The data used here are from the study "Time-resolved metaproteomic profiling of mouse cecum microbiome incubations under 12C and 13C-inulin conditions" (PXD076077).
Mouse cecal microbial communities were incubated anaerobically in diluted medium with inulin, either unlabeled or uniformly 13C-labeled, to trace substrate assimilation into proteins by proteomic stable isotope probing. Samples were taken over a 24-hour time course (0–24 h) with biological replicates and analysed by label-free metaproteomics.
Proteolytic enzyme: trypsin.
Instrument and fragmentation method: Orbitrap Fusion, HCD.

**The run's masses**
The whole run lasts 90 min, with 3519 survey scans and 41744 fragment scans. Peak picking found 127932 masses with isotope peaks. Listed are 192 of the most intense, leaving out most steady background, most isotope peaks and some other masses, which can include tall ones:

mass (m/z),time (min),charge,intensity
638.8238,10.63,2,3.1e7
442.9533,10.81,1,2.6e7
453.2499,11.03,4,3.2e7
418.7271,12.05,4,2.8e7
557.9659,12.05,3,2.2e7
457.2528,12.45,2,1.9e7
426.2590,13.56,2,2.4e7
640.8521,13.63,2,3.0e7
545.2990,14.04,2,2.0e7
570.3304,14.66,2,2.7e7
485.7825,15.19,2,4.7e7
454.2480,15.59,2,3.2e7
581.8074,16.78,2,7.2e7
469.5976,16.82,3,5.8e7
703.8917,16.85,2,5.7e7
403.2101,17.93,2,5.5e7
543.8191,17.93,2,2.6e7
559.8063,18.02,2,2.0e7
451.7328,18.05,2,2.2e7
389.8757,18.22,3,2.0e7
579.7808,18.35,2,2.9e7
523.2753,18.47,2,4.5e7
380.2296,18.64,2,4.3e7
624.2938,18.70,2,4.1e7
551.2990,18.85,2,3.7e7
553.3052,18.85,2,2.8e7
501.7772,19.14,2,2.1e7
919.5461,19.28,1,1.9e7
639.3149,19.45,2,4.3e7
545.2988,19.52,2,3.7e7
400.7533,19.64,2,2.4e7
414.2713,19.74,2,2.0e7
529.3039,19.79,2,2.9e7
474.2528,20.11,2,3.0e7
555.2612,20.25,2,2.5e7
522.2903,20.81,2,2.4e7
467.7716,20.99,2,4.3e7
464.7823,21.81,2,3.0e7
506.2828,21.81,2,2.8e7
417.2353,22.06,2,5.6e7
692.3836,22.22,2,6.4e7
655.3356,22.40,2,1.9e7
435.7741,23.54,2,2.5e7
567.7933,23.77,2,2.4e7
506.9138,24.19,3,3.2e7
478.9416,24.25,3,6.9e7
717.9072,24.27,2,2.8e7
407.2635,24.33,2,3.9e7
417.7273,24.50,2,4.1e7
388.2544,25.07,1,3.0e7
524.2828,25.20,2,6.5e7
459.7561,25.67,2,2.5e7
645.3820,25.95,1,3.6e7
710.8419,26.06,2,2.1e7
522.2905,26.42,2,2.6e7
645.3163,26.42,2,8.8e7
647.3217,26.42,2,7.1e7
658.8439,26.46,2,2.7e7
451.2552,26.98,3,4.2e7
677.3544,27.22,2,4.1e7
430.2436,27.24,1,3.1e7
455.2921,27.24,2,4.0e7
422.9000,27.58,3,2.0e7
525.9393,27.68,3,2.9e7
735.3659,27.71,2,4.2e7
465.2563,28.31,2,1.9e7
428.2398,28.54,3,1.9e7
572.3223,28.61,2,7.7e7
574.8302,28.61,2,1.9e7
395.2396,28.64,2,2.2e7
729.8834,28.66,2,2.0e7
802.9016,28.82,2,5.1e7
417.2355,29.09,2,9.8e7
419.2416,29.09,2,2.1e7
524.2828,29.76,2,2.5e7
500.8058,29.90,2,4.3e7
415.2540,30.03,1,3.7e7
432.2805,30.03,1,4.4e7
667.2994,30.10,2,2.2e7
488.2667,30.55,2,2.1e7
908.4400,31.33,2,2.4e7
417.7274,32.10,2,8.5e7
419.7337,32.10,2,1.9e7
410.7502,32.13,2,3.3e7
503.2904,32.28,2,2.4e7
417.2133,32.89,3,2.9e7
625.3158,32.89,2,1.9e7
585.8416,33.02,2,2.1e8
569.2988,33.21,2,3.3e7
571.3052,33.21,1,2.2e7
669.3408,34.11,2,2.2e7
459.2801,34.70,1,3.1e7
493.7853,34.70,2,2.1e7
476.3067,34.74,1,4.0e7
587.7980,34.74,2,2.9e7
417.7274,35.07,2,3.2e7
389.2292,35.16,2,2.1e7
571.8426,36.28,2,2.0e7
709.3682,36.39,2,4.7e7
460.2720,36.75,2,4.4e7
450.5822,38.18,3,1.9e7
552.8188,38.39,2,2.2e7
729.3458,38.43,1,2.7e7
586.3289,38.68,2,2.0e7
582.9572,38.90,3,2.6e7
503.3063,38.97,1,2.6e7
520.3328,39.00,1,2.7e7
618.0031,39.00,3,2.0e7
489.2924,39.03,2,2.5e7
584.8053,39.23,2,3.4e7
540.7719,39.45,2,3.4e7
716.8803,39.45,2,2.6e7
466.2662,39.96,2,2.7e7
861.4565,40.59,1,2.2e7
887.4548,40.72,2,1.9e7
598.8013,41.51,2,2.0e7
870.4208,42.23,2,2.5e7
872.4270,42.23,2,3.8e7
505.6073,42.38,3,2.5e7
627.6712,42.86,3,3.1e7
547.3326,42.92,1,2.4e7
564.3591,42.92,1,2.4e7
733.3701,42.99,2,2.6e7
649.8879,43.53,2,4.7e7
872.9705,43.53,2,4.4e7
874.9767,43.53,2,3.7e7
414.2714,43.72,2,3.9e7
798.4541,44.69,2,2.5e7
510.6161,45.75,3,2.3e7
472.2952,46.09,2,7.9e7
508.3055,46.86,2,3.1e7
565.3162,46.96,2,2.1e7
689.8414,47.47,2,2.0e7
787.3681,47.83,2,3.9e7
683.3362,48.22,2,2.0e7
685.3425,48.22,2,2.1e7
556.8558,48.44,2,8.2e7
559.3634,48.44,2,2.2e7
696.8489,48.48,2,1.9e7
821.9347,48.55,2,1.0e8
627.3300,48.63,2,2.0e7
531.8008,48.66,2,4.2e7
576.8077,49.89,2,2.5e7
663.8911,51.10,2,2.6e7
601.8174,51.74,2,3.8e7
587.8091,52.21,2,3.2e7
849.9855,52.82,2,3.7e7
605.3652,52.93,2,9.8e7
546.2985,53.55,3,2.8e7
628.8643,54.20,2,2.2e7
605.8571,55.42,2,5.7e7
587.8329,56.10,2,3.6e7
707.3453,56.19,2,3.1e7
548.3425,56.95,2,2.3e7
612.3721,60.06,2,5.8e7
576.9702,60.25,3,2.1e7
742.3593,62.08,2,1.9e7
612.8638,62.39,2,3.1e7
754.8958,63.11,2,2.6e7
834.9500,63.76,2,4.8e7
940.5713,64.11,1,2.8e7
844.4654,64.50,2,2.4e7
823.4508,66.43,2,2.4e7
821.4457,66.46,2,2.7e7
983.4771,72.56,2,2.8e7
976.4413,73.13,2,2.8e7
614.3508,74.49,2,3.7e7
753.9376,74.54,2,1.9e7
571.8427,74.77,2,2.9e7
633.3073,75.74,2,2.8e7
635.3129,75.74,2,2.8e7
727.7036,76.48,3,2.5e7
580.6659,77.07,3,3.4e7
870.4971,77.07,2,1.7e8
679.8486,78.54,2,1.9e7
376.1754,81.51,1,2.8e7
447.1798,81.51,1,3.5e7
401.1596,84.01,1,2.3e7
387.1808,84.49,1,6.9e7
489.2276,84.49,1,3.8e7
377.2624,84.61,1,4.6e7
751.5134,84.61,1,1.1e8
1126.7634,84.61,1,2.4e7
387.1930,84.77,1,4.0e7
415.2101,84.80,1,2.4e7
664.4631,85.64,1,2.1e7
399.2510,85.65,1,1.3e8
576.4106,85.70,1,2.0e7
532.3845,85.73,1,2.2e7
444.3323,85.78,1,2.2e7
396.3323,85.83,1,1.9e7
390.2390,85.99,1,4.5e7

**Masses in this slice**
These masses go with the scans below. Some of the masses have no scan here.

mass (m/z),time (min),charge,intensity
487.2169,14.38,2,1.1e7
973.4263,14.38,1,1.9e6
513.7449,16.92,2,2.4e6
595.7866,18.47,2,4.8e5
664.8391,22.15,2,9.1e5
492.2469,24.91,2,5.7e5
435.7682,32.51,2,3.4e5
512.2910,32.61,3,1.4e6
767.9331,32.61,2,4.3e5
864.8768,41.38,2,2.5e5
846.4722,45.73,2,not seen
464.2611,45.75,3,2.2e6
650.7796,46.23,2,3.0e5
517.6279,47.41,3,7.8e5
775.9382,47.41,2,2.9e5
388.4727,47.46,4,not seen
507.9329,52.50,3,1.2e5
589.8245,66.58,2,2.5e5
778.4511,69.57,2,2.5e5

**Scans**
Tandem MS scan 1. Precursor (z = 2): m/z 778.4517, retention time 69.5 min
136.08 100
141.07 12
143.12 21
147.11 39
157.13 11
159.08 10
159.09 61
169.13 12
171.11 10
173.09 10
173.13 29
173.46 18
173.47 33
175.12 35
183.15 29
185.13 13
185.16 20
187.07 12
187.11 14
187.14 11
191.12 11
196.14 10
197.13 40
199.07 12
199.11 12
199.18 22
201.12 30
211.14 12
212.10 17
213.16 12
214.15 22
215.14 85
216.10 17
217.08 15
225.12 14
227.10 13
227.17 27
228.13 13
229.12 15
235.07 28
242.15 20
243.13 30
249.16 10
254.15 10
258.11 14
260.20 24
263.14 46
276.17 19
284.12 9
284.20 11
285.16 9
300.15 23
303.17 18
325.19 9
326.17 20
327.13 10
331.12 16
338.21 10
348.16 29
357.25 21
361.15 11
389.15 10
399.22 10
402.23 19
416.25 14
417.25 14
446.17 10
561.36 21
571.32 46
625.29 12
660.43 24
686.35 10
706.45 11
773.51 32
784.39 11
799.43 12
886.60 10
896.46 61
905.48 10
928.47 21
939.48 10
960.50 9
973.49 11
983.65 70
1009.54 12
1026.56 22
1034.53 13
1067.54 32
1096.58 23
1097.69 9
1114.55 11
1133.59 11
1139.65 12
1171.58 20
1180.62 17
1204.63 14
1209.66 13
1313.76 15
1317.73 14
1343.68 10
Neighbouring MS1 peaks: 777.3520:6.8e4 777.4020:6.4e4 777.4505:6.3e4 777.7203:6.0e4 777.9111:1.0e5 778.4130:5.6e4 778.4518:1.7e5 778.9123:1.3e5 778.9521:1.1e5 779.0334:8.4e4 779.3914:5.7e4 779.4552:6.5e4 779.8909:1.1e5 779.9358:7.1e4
Shortlist: {"EITDNPIIVTSILK": "99%"}
Annotation: y(1) 147.11, y(2) 260.20, y(5) 561.36, y(6) 660.43, y(7) 773.51, y(8) 886.60, y(9) 983.65, y(10) 1097.69, y(12) 1313.76, b(2) 243.13, b(2)-H2O 225.12, b(3)-H2O 326.17, a(2) 215.14, NPI internal 325.19, DNP internal 327.13, TDN internal 331.12

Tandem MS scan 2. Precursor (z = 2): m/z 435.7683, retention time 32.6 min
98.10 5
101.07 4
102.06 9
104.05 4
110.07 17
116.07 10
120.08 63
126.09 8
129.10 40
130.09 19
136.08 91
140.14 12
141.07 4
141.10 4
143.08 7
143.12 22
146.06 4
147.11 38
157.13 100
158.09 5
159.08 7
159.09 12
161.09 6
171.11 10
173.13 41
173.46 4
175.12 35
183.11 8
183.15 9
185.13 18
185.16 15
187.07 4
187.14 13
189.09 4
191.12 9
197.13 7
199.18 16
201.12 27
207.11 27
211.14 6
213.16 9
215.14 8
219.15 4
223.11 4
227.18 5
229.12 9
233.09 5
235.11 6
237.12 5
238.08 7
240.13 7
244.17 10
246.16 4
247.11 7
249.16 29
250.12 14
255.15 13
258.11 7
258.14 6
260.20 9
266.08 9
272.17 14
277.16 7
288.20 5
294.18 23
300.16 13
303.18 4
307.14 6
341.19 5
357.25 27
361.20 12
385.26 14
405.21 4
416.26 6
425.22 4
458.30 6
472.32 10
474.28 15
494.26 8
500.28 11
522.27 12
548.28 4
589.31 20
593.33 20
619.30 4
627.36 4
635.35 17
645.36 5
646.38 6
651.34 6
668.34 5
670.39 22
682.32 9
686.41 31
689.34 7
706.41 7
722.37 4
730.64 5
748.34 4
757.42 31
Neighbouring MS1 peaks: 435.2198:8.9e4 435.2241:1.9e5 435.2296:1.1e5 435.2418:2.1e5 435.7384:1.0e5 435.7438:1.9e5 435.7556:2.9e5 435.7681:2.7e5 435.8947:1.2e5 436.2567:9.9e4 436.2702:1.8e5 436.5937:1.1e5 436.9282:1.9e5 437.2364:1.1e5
Shortlist: {"LADITPLK": "80%", "something unlisted": "20%"}
Annotation: y(1) 147.11, y(2) 260.20, y(3) 357.25, y(4) 458.30, y(6) 686.41, b(2) 185.13, b(3) 300.16, y(1)-H2O 129.10, y(1)-NH3 130.09, b(6)-H2O 593.33, b(7)-H2O 706.41, a(2) 157.13

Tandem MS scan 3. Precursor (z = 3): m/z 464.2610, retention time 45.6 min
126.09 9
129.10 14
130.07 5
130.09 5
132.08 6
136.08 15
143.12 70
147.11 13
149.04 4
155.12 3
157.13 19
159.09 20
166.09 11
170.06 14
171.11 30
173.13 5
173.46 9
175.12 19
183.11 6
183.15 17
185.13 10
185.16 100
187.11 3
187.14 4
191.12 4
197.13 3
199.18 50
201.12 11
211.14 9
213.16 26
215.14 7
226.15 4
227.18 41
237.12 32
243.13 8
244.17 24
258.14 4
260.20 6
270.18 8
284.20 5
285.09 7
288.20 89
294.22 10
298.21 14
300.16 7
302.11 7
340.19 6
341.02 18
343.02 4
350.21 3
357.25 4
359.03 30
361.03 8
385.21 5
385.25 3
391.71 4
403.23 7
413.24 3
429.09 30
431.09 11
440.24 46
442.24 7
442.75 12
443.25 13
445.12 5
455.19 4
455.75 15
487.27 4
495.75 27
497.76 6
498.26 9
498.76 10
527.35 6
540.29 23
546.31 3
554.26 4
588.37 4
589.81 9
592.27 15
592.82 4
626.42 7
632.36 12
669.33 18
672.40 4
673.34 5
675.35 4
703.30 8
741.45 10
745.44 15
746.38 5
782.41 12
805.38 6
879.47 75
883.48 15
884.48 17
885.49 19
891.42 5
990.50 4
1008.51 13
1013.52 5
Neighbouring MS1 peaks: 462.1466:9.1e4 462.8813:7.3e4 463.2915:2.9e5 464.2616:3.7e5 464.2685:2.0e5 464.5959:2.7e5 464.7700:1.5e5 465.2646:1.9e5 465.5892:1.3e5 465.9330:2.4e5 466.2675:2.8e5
Shortlist: {"VLGIEPLEHDIR": "99%"}
Annotation: y(1) 175.12, y(2) 288.20, y(3) 403.23, y(4) 540.29, y(5) 669.33, y(6) 782.41, y(6)++ 391.71, y(7) 879.47, y(7)++ 440.24, y(8) 1008.51, y(10)++ 589.81, b(2) 213.16, b(3) 270.18, y(8)-H2O 990.50, y(8)-H2O++ 495.75, a(2) 185.16, LGI internal 284.20, GIE internal 300.16, IEP internal 340.19, LGIE internal 413.24, PLEHD internal 592.27

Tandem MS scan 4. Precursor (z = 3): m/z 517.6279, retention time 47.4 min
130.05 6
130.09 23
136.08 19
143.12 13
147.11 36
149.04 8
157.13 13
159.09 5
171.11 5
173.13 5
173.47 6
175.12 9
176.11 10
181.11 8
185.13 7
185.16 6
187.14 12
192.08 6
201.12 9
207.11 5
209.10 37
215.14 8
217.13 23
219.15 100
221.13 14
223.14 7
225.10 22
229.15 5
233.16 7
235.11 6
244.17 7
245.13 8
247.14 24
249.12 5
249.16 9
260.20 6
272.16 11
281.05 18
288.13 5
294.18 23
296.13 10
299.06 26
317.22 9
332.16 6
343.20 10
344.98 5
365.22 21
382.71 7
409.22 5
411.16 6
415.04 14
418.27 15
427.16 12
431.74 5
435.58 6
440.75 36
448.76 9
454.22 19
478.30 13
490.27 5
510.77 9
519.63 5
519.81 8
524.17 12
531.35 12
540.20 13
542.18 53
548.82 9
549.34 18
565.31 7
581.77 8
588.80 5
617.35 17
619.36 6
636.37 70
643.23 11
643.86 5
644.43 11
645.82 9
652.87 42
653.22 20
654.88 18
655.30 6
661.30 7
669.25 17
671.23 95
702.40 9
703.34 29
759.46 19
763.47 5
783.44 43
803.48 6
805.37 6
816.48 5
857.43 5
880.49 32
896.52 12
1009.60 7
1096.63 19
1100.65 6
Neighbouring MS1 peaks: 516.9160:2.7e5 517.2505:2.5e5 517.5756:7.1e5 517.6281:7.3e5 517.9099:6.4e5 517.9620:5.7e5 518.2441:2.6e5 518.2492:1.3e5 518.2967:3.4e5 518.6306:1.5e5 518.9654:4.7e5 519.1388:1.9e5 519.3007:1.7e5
Shortlist: {"FVAHSLHDIITGIK": "99%"}
Annotation: y(1) 147.11, y(2) 260.20, y(3) 317.22, y(4) 418.27, y(5) 531.35, y(6) 644.43, y(7) 759.46, y(8) 896.52, y(8)++ 448.76, y(9) 1009.60, y(10) 1096.63, y(10)++ 548.82, y(11)++ 617.35, y(12)++ 652.87, y(12)+++ 435.58, y(13)++ 702.40, b(2) 247.14, b(8)++ 454.22, b(9)++ 510.77, y(1)-NH3 130.09, y(4)-NH3++ 201.12, y(12)-H2O++ 643.86, a(2) 219.15, ITG internal 272.16, AHS internal 296.13, AHSL internal 409.22
Probable second peptide in the scan: HSSDDEPFSALAFK, 3+, precursor 517.58. Ions: b(2) 225.10, y(2) 294.18, y(3) 365.22, b(4) 427.16, y(4) 478.30, b(5) 542.18, y(5) 549.34, y(6) 636.37, b(6) 671.23, y(7) 783.44, y(8) 880.49

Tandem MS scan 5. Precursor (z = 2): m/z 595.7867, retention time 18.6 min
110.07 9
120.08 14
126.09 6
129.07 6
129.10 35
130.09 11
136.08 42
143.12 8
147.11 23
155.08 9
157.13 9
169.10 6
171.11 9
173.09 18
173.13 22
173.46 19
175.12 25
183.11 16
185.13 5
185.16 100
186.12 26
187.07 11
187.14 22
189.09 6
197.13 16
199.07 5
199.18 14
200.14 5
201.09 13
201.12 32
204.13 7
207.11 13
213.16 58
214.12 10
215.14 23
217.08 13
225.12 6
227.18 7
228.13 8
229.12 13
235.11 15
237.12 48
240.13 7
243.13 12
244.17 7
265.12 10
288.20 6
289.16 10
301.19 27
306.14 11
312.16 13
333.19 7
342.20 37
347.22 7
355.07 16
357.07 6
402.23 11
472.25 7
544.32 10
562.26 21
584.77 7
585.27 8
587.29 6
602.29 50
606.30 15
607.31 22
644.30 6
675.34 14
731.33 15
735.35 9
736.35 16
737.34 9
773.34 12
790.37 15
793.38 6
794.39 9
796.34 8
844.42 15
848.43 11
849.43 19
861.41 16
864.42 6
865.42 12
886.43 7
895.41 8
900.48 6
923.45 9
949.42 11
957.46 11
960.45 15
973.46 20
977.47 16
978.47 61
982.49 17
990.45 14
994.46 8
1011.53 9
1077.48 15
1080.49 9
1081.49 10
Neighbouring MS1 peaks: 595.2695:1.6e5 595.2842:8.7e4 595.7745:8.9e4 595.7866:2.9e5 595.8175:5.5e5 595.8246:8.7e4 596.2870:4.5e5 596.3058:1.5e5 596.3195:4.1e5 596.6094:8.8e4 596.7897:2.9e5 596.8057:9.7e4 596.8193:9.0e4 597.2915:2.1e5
Shortlist: {"ISEADINDASR": "90%"}
Annotation: y(1) 175.12, y(3) 333.19, y(5) 562.26, y(6) 675.34, y(7) 790.37, y(8) 861.41, y(9) 990.45, y(10) 1077.48, b(2) 201.12, y(7)-NH3 773.34, b(2)-H2O 183.11, b(3)-H2O 312.16, a(2) 173.13

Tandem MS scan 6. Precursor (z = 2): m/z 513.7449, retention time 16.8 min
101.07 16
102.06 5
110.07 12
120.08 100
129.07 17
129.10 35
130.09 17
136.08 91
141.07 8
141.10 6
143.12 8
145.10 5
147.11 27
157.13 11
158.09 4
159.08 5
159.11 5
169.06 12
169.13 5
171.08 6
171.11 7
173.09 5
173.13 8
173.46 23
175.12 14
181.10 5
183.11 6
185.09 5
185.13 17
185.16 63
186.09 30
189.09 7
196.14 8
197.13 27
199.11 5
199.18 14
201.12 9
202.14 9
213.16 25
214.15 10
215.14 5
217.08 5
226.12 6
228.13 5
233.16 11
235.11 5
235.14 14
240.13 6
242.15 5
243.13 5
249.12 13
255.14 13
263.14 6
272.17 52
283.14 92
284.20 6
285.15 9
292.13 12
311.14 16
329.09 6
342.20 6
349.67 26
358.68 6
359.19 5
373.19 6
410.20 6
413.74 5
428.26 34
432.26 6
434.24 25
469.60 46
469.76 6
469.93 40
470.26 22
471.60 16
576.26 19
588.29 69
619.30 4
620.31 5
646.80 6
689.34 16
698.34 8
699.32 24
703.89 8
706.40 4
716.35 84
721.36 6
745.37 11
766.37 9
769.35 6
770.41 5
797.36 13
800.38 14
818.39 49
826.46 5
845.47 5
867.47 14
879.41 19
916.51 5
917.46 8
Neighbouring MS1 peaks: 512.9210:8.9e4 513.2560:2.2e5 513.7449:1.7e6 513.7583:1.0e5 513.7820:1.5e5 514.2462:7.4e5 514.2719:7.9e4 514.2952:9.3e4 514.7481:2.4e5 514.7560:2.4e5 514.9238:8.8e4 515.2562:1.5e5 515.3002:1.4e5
Shortlist: {"FYQC[Carbamidomethyl]GVPR": "99%"}
Annotation: y(1) 175.12, y(2) 272.17, y(4) 428.26, y(5) 588.29, y(6) 716.35, y(6)++ 358.68, y(7) 879.41, b(2) 311.14, y(1)-NH3 158.09, y(2)-NH3 255.14, y(6)-NH3 699.32, a(2) 283.14, immonium Q 101.07, immonium F 120.08, immonium Y 136.08

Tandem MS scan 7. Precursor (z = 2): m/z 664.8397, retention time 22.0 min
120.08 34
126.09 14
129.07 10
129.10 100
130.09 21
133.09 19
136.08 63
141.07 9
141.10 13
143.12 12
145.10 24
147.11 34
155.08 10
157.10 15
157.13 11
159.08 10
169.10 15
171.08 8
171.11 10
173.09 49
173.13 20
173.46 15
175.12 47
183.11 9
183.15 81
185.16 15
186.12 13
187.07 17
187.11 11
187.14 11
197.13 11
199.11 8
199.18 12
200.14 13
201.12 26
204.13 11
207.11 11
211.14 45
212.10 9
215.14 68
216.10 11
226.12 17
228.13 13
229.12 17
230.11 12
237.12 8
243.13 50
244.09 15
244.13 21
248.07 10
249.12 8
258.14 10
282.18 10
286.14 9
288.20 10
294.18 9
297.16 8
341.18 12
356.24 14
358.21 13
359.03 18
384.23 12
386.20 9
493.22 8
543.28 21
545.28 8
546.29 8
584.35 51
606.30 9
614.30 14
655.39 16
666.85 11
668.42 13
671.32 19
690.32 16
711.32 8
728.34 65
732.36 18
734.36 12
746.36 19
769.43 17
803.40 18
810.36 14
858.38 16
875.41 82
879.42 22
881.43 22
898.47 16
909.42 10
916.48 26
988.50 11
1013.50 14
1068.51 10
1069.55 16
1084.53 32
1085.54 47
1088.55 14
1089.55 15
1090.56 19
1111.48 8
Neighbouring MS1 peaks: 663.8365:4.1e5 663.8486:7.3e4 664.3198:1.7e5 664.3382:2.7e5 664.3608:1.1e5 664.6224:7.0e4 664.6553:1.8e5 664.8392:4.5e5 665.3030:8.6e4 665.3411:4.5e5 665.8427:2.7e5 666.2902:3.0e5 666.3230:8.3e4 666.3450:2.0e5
Shortlist: {"TAAPIFGGGGGGRPN": "99%"}
Annotation: y(2) 230.11, y(7) 614.30, y(8) 671.32, y(9) 728.34, y(10) 875.41, y(11) 988.50, y(12) 1085.54, y(12)++ 543.28, b(2) 173.09, b(3) 244.13, b(4) 341.18, y(2)-H2O 212.10, y(9)-NH3 711.32, y(10)-NH3 858.38, y(12)-NH3 1068.51, b(2)-H2O 155.08, b(3)-H2O 226.12, a(2) 145.10, API internal 282.18, PIF internal 358.21, immonium F 120.08

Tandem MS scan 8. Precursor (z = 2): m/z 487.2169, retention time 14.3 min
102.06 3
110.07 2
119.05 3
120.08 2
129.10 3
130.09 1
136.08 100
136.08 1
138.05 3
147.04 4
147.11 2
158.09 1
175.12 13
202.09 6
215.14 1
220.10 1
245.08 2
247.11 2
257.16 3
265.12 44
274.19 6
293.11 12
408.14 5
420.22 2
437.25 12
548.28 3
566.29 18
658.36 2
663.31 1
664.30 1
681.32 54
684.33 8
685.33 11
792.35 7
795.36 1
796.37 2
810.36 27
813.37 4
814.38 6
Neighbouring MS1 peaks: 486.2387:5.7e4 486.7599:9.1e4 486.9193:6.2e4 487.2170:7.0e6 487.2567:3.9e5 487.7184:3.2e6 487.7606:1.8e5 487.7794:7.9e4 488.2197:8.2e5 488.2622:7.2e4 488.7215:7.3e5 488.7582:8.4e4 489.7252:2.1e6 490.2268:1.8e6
Shortlist: {"YEDEYVR": "99%"}
Annotation: y(1) 175.12, y(2) 274.19, y(3) 437.25, y(4) 566.29, y(5) 681.32, y(6) 810.36, b(2) 293.11, b(3) 408.14, y(1)-NH3 158.09, y(2)-NH3 257.16, y(3)-NH3 420.22, y(4)-H2O 548.28, y(5)-H2O 663.31, y(5)-NH3 664.30, y(6)-H2O 792.35, a(2) 265.12, ED internal 245.08, immonium E 102.06, immonium Y 136.08

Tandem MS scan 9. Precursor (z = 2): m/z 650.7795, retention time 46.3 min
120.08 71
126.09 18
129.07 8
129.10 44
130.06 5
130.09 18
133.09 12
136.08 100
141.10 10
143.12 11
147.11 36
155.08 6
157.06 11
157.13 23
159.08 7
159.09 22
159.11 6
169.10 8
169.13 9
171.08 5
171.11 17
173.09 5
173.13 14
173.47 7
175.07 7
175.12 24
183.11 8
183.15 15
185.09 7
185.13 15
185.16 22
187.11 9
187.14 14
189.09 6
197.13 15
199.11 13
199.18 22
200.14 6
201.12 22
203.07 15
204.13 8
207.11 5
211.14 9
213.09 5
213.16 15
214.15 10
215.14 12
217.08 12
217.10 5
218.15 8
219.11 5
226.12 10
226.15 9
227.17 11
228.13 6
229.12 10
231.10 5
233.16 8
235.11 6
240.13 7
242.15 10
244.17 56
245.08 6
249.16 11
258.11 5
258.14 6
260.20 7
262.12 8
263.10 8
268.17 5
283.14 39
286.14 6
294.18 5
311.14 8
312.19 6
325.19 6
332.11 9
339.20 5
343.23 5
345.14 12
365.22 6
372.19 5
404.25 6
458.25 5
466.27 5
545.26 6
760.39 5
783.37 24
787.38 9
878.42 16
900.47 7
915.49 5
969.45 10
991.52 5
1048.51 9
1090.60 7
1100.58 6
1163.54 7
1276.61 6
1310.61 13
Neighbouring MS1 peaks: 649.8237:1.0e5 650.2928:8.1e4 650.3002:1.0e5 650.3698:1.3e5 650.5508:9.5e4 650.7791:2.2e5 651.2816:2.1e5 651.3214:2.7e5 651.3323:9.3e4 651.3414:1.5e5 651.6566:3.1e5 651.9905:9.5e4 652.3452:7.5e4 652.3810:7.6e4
Shortlist: {"SDEWGMETFAK": "99%"}
Annotation: y(1) 147.11, y(2) 218.15, y(3) 365.22, y(4) 466.27, y(7) 783.37, y(8) 969.45, b(2) 203.07, b(3) 332.11, y(1)-H2O 129.10, y(1)-NH3 130.09, y(2)-H2O 200.14, y(2)-NH3 201.12, a(2) 175.07, immonium F 120.08, immonium W 159.09

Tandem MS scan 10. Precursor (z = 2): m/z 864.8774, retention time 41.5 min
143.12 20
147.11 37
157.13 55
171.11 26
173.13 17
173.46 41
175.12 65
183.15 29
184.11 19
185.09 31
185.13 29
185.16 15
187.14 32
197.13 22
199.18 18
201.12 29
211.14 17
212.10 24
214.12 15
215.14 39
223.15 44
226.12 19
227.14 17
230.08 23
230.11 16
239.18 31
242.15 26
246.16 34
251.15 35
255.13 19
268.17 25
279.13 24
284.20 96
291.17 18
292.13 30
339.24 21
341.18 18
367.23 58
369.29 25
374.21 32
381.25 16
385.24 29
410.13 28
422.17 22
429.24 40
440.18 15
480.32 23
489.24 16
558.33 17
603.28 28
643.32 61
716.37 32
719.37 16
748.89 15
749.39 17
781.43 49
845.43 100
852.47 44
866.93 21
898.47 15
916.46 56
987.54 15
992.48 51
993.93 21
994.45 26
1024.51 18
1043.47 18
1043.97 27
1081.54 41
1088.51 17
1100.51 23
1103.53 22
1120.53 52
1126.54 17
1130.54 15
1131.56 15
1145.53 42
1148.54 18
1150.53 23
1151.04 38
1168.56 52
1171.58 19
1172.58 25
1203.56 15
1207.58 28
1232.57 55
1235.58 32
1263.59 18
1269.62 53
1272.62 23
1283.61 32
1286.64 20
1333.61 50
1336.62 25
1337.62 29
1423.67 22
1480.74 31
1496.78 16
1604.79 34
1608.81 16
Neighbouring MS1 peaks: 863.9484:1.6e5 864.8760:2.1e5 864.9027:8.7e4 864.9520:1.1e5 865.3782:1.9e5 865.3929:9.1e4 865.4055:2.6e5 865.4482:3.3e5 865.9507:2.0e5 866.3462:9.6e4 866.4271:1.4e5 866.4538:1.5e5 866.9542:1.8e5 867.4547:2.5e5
Shortlist: {"EGDGSYQEFLNNEAR": "90%"}
Annotation: y(1) 175.12, y(2) 246.16, y(4) 489.24, y(5) 603.28, y(6) 716.37, y(8) 992.48, y(9) 1120.53, y(10) 1283.61, y(7)-H2O 845.43

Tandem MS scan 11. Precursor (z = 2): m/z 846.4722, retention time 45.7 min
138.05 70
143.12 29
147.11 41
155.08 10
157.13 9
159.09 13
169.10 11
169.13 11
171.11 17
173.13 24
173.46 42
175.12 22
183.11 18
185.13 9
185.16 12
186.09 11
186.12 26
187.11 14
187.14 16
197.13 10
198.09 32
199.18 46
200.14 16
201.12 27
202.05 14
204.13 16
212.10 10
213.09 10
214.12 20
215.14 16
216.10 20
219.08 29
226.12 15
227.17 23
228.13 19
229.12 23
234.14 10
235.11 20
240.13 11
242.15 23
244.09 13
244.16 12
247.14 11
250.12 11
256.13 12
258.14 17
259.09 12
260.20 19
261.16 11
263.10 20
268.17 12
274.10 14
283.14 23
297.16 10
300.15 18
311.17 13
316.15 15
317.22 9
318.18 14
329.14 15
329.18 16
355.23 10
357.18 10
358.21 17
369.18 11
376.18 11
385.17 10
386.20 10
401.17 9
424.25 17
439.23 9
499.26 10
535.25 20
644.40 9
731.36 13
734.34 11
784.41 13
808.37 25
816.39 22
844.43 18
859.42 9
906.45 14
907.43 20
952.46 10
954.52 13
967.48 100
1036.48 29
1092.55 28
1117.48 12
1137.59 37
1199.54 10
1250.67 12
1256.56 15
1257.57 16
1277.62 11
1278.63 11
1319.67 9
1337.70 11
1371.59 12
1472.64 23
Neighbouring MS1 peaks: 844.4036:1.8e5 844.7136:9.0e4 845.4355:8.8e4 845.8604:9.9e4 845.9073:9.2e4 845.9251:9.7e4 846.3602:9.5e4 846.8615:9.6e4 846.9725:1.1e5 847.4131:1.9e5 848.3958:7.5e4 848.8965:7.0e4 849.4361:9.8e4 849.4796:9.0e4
Shortlist: {"LLQSLGIPEELHQSK": "99%"}
Annotation: y(1) 147.11, y(2) 234.14, y(4) 499.26, y(8) 967.48, y(10) 1137.59, y(11) 1250.67, y(12) 1337.70, b(2) 227.17, b(3) 355.23, b(4)-H2O 424.25, a(2) 199.18

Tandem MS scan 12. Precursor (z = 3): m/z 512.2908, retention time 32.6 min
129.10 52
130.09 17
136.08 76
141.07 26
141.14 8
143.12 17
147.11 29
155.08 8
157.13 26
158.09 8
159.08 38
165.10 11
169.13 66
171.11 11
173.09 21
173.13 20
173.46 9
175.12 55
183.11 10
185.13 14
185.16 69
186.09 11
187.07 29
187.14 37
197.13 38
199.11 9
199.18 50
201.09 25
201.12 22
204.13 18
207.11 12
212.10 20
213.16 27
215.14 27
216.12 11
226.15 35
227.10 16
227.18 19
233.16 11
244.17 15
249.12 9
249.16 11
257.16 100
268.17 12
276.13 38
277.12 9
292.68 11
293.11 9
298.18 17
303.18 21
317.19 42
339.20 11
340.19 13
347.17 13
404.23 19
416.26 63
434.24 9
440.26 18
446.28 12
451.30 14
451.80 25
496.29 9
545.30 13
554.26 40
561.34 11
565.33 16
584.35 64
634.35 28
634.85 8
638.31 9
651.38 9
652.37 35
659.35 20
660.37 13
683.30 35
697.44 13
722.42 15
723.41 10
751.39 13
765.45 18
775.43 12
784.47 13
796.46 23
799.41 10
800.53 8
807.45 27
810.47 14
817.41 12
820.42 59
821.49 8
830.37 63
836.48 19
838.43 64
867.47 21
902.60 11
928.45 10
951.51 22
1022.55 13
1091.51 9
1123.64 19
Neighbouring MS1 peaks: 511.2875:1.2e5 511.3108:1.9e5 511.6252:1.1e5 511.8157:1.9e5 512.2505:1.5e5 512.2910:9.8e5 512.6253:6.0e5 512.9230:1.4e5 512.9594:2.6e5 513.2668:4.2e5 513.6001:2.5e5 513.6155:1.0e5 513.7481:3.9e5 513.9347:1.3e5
Shortlist: {"GEPKPELSLAPVAAR": "99%"}
Annotation: y(1) 175.12, y(3) 317.19, y(4) 416.26, y(5)++ 257.16, y(6) 584.35, y(6)++ 292.68, y(7) 697.44, y(8) 784.47, y(11) 1123.64, b(2) 187.07, b(6) 638.31, b(7) 751.39, b(8) 838.43, b(9) 951.51, b(10) 1022.55, y(1)-NH3 158.09, y(5)-NH3 496.29, b(8)-H2O 820.42, a(2) 159.08, APV internal 268.17, APVA internal 339.20, PEL internal 340.19, PKPEL internal 565.33, PKPELS internal 652.37

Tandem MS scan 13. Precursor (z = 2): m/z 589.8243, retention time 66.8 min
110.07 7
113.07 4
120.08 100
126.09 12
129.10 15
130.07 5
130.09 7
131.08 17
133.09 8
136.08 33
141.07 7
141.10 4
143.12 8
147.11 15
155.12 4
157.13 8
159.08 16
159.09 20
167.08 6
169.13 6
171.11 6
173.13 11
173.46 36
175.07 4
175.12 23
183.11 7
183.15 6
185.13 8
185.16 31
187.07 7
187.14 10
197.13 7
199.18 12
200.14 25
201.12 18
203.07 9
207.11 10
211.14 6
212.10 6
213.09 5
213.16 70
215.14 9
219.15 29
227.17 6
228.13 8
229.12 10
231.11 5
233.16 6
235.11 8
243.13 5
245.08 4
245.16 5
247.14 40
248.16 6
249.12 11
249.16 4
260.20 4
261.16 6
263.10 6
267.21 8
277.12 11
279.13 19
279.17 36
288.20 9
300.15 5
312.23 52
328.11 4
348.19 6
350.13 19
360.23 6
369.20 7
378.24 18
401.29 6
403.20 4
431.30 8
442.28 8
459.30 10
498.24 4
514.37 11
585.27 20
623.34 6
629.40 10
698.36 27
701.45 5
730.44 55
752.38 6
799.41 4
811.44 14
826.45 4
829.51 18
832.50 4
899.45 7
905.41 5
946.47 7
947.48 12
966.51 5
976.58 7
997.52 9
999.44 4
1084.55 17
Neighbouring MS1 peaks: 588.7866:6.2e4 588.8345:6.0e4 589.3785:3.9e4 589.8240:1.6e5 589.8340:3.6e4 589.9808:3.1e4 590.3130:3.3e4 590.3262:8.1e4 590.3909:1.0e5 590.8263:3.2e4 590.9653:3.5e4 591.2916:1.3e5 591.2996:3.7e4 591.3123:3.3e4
Shortlist: {"SDFVTDILIR": "99%"}
Annotation: y(1) 175.12, y(2) 288.20, y(3) 401.29, y(4) 514.37, y(5) 629.40, y(6) 730.44, y(7) 829.51, y(8) 976.58, b(2) 203.07, b(3) 350.13, a(2) 175.07, FVT internal 348.19, immonium F 120.08

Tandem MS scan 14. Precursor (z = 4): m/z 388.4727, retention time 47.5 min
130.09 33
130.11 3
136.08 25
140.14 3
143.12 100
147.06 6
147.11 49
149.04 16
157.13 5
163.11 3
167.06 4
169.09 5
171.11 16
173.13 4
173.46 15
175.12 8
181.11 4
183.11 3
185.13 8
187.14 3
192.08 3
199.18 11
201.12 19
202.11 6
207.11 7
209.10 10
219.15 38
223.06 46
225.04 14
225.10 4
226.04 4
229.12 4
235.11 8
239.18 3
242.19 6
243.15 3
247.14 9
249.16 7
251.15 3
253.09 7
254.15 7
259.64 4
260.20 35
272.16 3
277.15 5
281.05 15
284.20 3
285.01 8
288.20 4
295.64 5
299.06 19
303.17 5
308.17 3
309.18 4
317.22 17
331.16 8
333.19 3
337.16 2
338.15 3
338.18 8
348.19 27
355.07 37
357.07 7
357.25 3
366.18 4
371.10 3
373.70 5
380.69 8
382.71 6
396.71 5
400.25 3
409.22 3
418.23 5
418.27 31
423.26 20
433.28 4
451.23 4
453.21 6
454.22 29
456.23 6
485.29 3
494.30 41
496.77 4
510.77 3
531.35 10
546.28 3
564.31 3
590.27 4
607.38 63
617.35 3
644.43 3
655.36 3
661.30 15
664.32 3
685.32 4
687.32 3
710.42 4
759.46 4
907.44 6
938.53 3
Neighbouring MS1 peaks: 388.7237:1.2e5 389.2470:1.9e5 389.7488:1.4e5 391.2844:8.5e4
The same neutral mass as scan 4, in a different charge state and at about the same time. Shared peaks include that scan's y(1), y(2), y(3), y(4), y(5), y(6), y(7) and y(11)++.
Shortlist: {"FVAHSLHDIITGIK": "99%"}
Annotation: y(1) 147.11, y(2) 260.20, y(3) 317.22, y(4) 418.27, y(5) 531.35, y(6) 644.43, y(7) 759.46, y(11)++ 617.35, y(11)++++ 309.18, b(2) 247.14, b(6) 655.36, b(7)++ 396.71, b(8) 907.44, b(8)++ 454.22, b(9)++ 510.77, y(1)-NH3 130.09, y(2)-H2O 242.19, y(4)-H2O 400.25, y(4)-NH3++ 201.12, a(2) 219.15, ITG-H2O internal 254.15, ITG internal 272.16, VAH internal 308.17, HSL internal 338.18, LHD internal 366.18, AHSL internal 409.22, SLHD internal 453.21

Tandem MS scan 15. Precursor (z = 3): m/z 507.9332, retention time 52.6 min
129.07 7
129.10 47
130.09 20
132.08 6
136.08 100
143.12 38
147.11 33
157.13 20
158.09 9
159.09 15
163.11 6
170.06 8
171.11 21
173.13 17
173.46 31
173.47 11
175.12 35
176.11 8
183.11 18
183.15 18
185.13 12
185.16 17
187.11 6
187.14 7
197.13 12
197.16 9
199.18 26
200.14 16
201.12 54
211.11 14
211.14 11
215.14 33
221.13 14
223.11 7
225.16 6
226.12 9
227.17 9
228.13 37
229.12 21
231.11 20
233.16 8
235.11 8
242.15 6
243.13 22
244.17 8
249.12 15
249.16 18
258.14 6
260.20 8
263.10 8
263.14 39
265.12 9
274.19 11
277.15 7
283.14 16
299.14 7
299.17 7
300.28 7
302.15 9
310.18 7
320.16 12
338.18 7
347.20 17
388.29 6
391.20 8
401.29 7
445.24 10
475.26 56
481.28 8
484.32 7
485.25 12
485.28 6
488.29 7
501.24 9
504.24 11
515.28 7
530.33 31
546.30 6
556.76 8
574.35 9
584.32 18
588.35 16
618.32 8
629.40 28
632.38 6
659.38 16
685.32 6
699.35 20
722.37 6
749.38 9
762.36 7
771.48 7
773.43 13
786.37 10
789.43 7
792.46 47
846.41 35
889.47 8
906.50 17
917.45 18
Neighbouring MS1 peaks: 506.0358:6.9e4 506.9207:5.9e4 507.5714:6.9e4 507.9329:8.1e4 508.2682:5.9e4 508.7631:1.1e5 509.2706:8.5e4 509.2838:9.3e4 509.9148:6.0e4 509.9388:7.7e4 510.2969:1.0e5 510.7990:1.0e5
Shortlist: {"FTAVQAMNAIQATR": "99%"}
Annotation: y(1) 175.12, y(3) 347.20, y(4) 475.26, y(5) 588.35, y(6) 659.38, y(7) 773.43, b(2) 249.12, b(3) 320.16, b(6) 618.32, y(1)-NH3 158.09, b(2)-H2O 231.11, b(3)-H2O 302.15, a(2) 221.13

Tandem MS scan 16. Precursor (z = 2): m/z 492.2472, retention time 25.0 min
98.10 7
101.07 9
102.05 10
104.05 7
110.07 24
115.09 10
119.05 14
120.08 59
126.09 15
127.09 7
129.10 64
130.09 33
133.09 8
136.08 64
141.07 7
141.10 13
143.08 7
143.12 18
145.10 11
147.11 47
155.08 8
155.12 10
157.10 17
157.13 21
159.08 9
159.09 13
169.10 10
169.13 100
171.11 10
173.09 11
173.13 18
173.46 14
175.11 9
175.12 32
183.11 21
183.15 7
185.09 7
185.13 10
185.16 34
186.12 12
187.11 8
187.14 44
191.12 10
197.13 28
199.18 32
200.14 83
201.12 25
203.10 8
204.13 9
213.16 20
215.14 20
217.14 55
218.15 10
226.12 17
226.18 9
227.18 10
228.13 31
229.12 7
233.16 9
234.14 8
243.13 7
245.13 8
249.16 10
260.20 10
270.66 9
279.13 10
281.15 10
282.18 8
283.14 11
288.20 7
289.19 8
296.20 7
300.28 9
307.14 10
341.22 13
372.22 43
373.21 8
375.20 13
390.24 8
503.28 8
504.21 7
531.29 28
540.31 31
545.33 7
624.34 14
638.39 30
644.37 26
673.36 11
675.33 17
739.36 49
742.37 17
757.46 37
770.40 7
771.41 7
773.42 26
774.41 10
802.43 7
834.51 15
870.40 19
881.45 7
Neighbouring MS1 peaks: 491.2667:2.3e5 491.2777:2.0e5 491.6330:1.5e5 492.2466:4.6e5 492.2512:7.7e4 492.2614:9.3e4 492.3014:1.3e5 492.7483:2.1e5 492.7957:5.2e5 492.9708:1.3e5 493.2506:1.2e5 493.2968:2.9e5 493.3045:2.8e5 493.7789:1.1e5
Shortlist: {"LMDSFTAAK": "99%"}
Annotation: y(1) 147.11, y(2) 218.15, y(3) 289.19, y(4) 390.24, y(6) 624.34, y(7) 739.36, y(8) 870.40, b(2) 245.13, y(1)-H2O 129.10, y(1)-NH3 130.09, y(2)-H2O 200.14, y(2)-NH3 201.12, y(4)-H2O 372.22, y(4)-NH3 373.21, y(4)-NH3++ 187.11, a(2) 217.14, immonium M 104.05, immonium F 120.08

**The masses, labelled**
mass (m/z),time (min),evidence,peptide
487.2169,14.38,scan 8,YEDEYVR
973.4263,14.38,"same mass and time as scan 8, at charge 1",YEDEYVR
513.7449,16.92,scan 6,FYQC[Carbamidomethyl]GVPR
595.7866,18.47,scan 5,ISEADINDASR
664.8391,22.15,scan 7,TAAPIFGGGGGGRPN
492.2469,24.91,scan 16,LMDSFTAAK
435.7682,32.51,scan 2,LADITPLK (uncertain)
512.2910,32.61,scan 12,GEPKPELSLAPVAAR
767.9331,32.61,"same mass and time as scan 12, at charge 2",GEPKPELSLAPVAAR
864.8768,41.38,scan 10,EGDGSYQEFLNNEAR
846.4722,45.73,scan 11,LLQSLGIPEELHQSK
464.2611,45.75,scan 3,VLGIEPLEHDIR
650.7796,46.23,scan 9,SDEWGMETFAK
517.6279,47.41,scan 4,FVAHSLHDIITGIK
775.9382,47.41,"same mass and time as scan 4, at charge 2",FVAHSLHDIITGIK
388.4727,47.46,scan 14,FVAHSLHDIITGIK
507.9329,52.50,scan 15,FTAVQAMNAIQATR
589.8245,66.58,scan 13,SDFVTDILIR
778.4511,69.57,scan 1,EITDNPIIVTSILK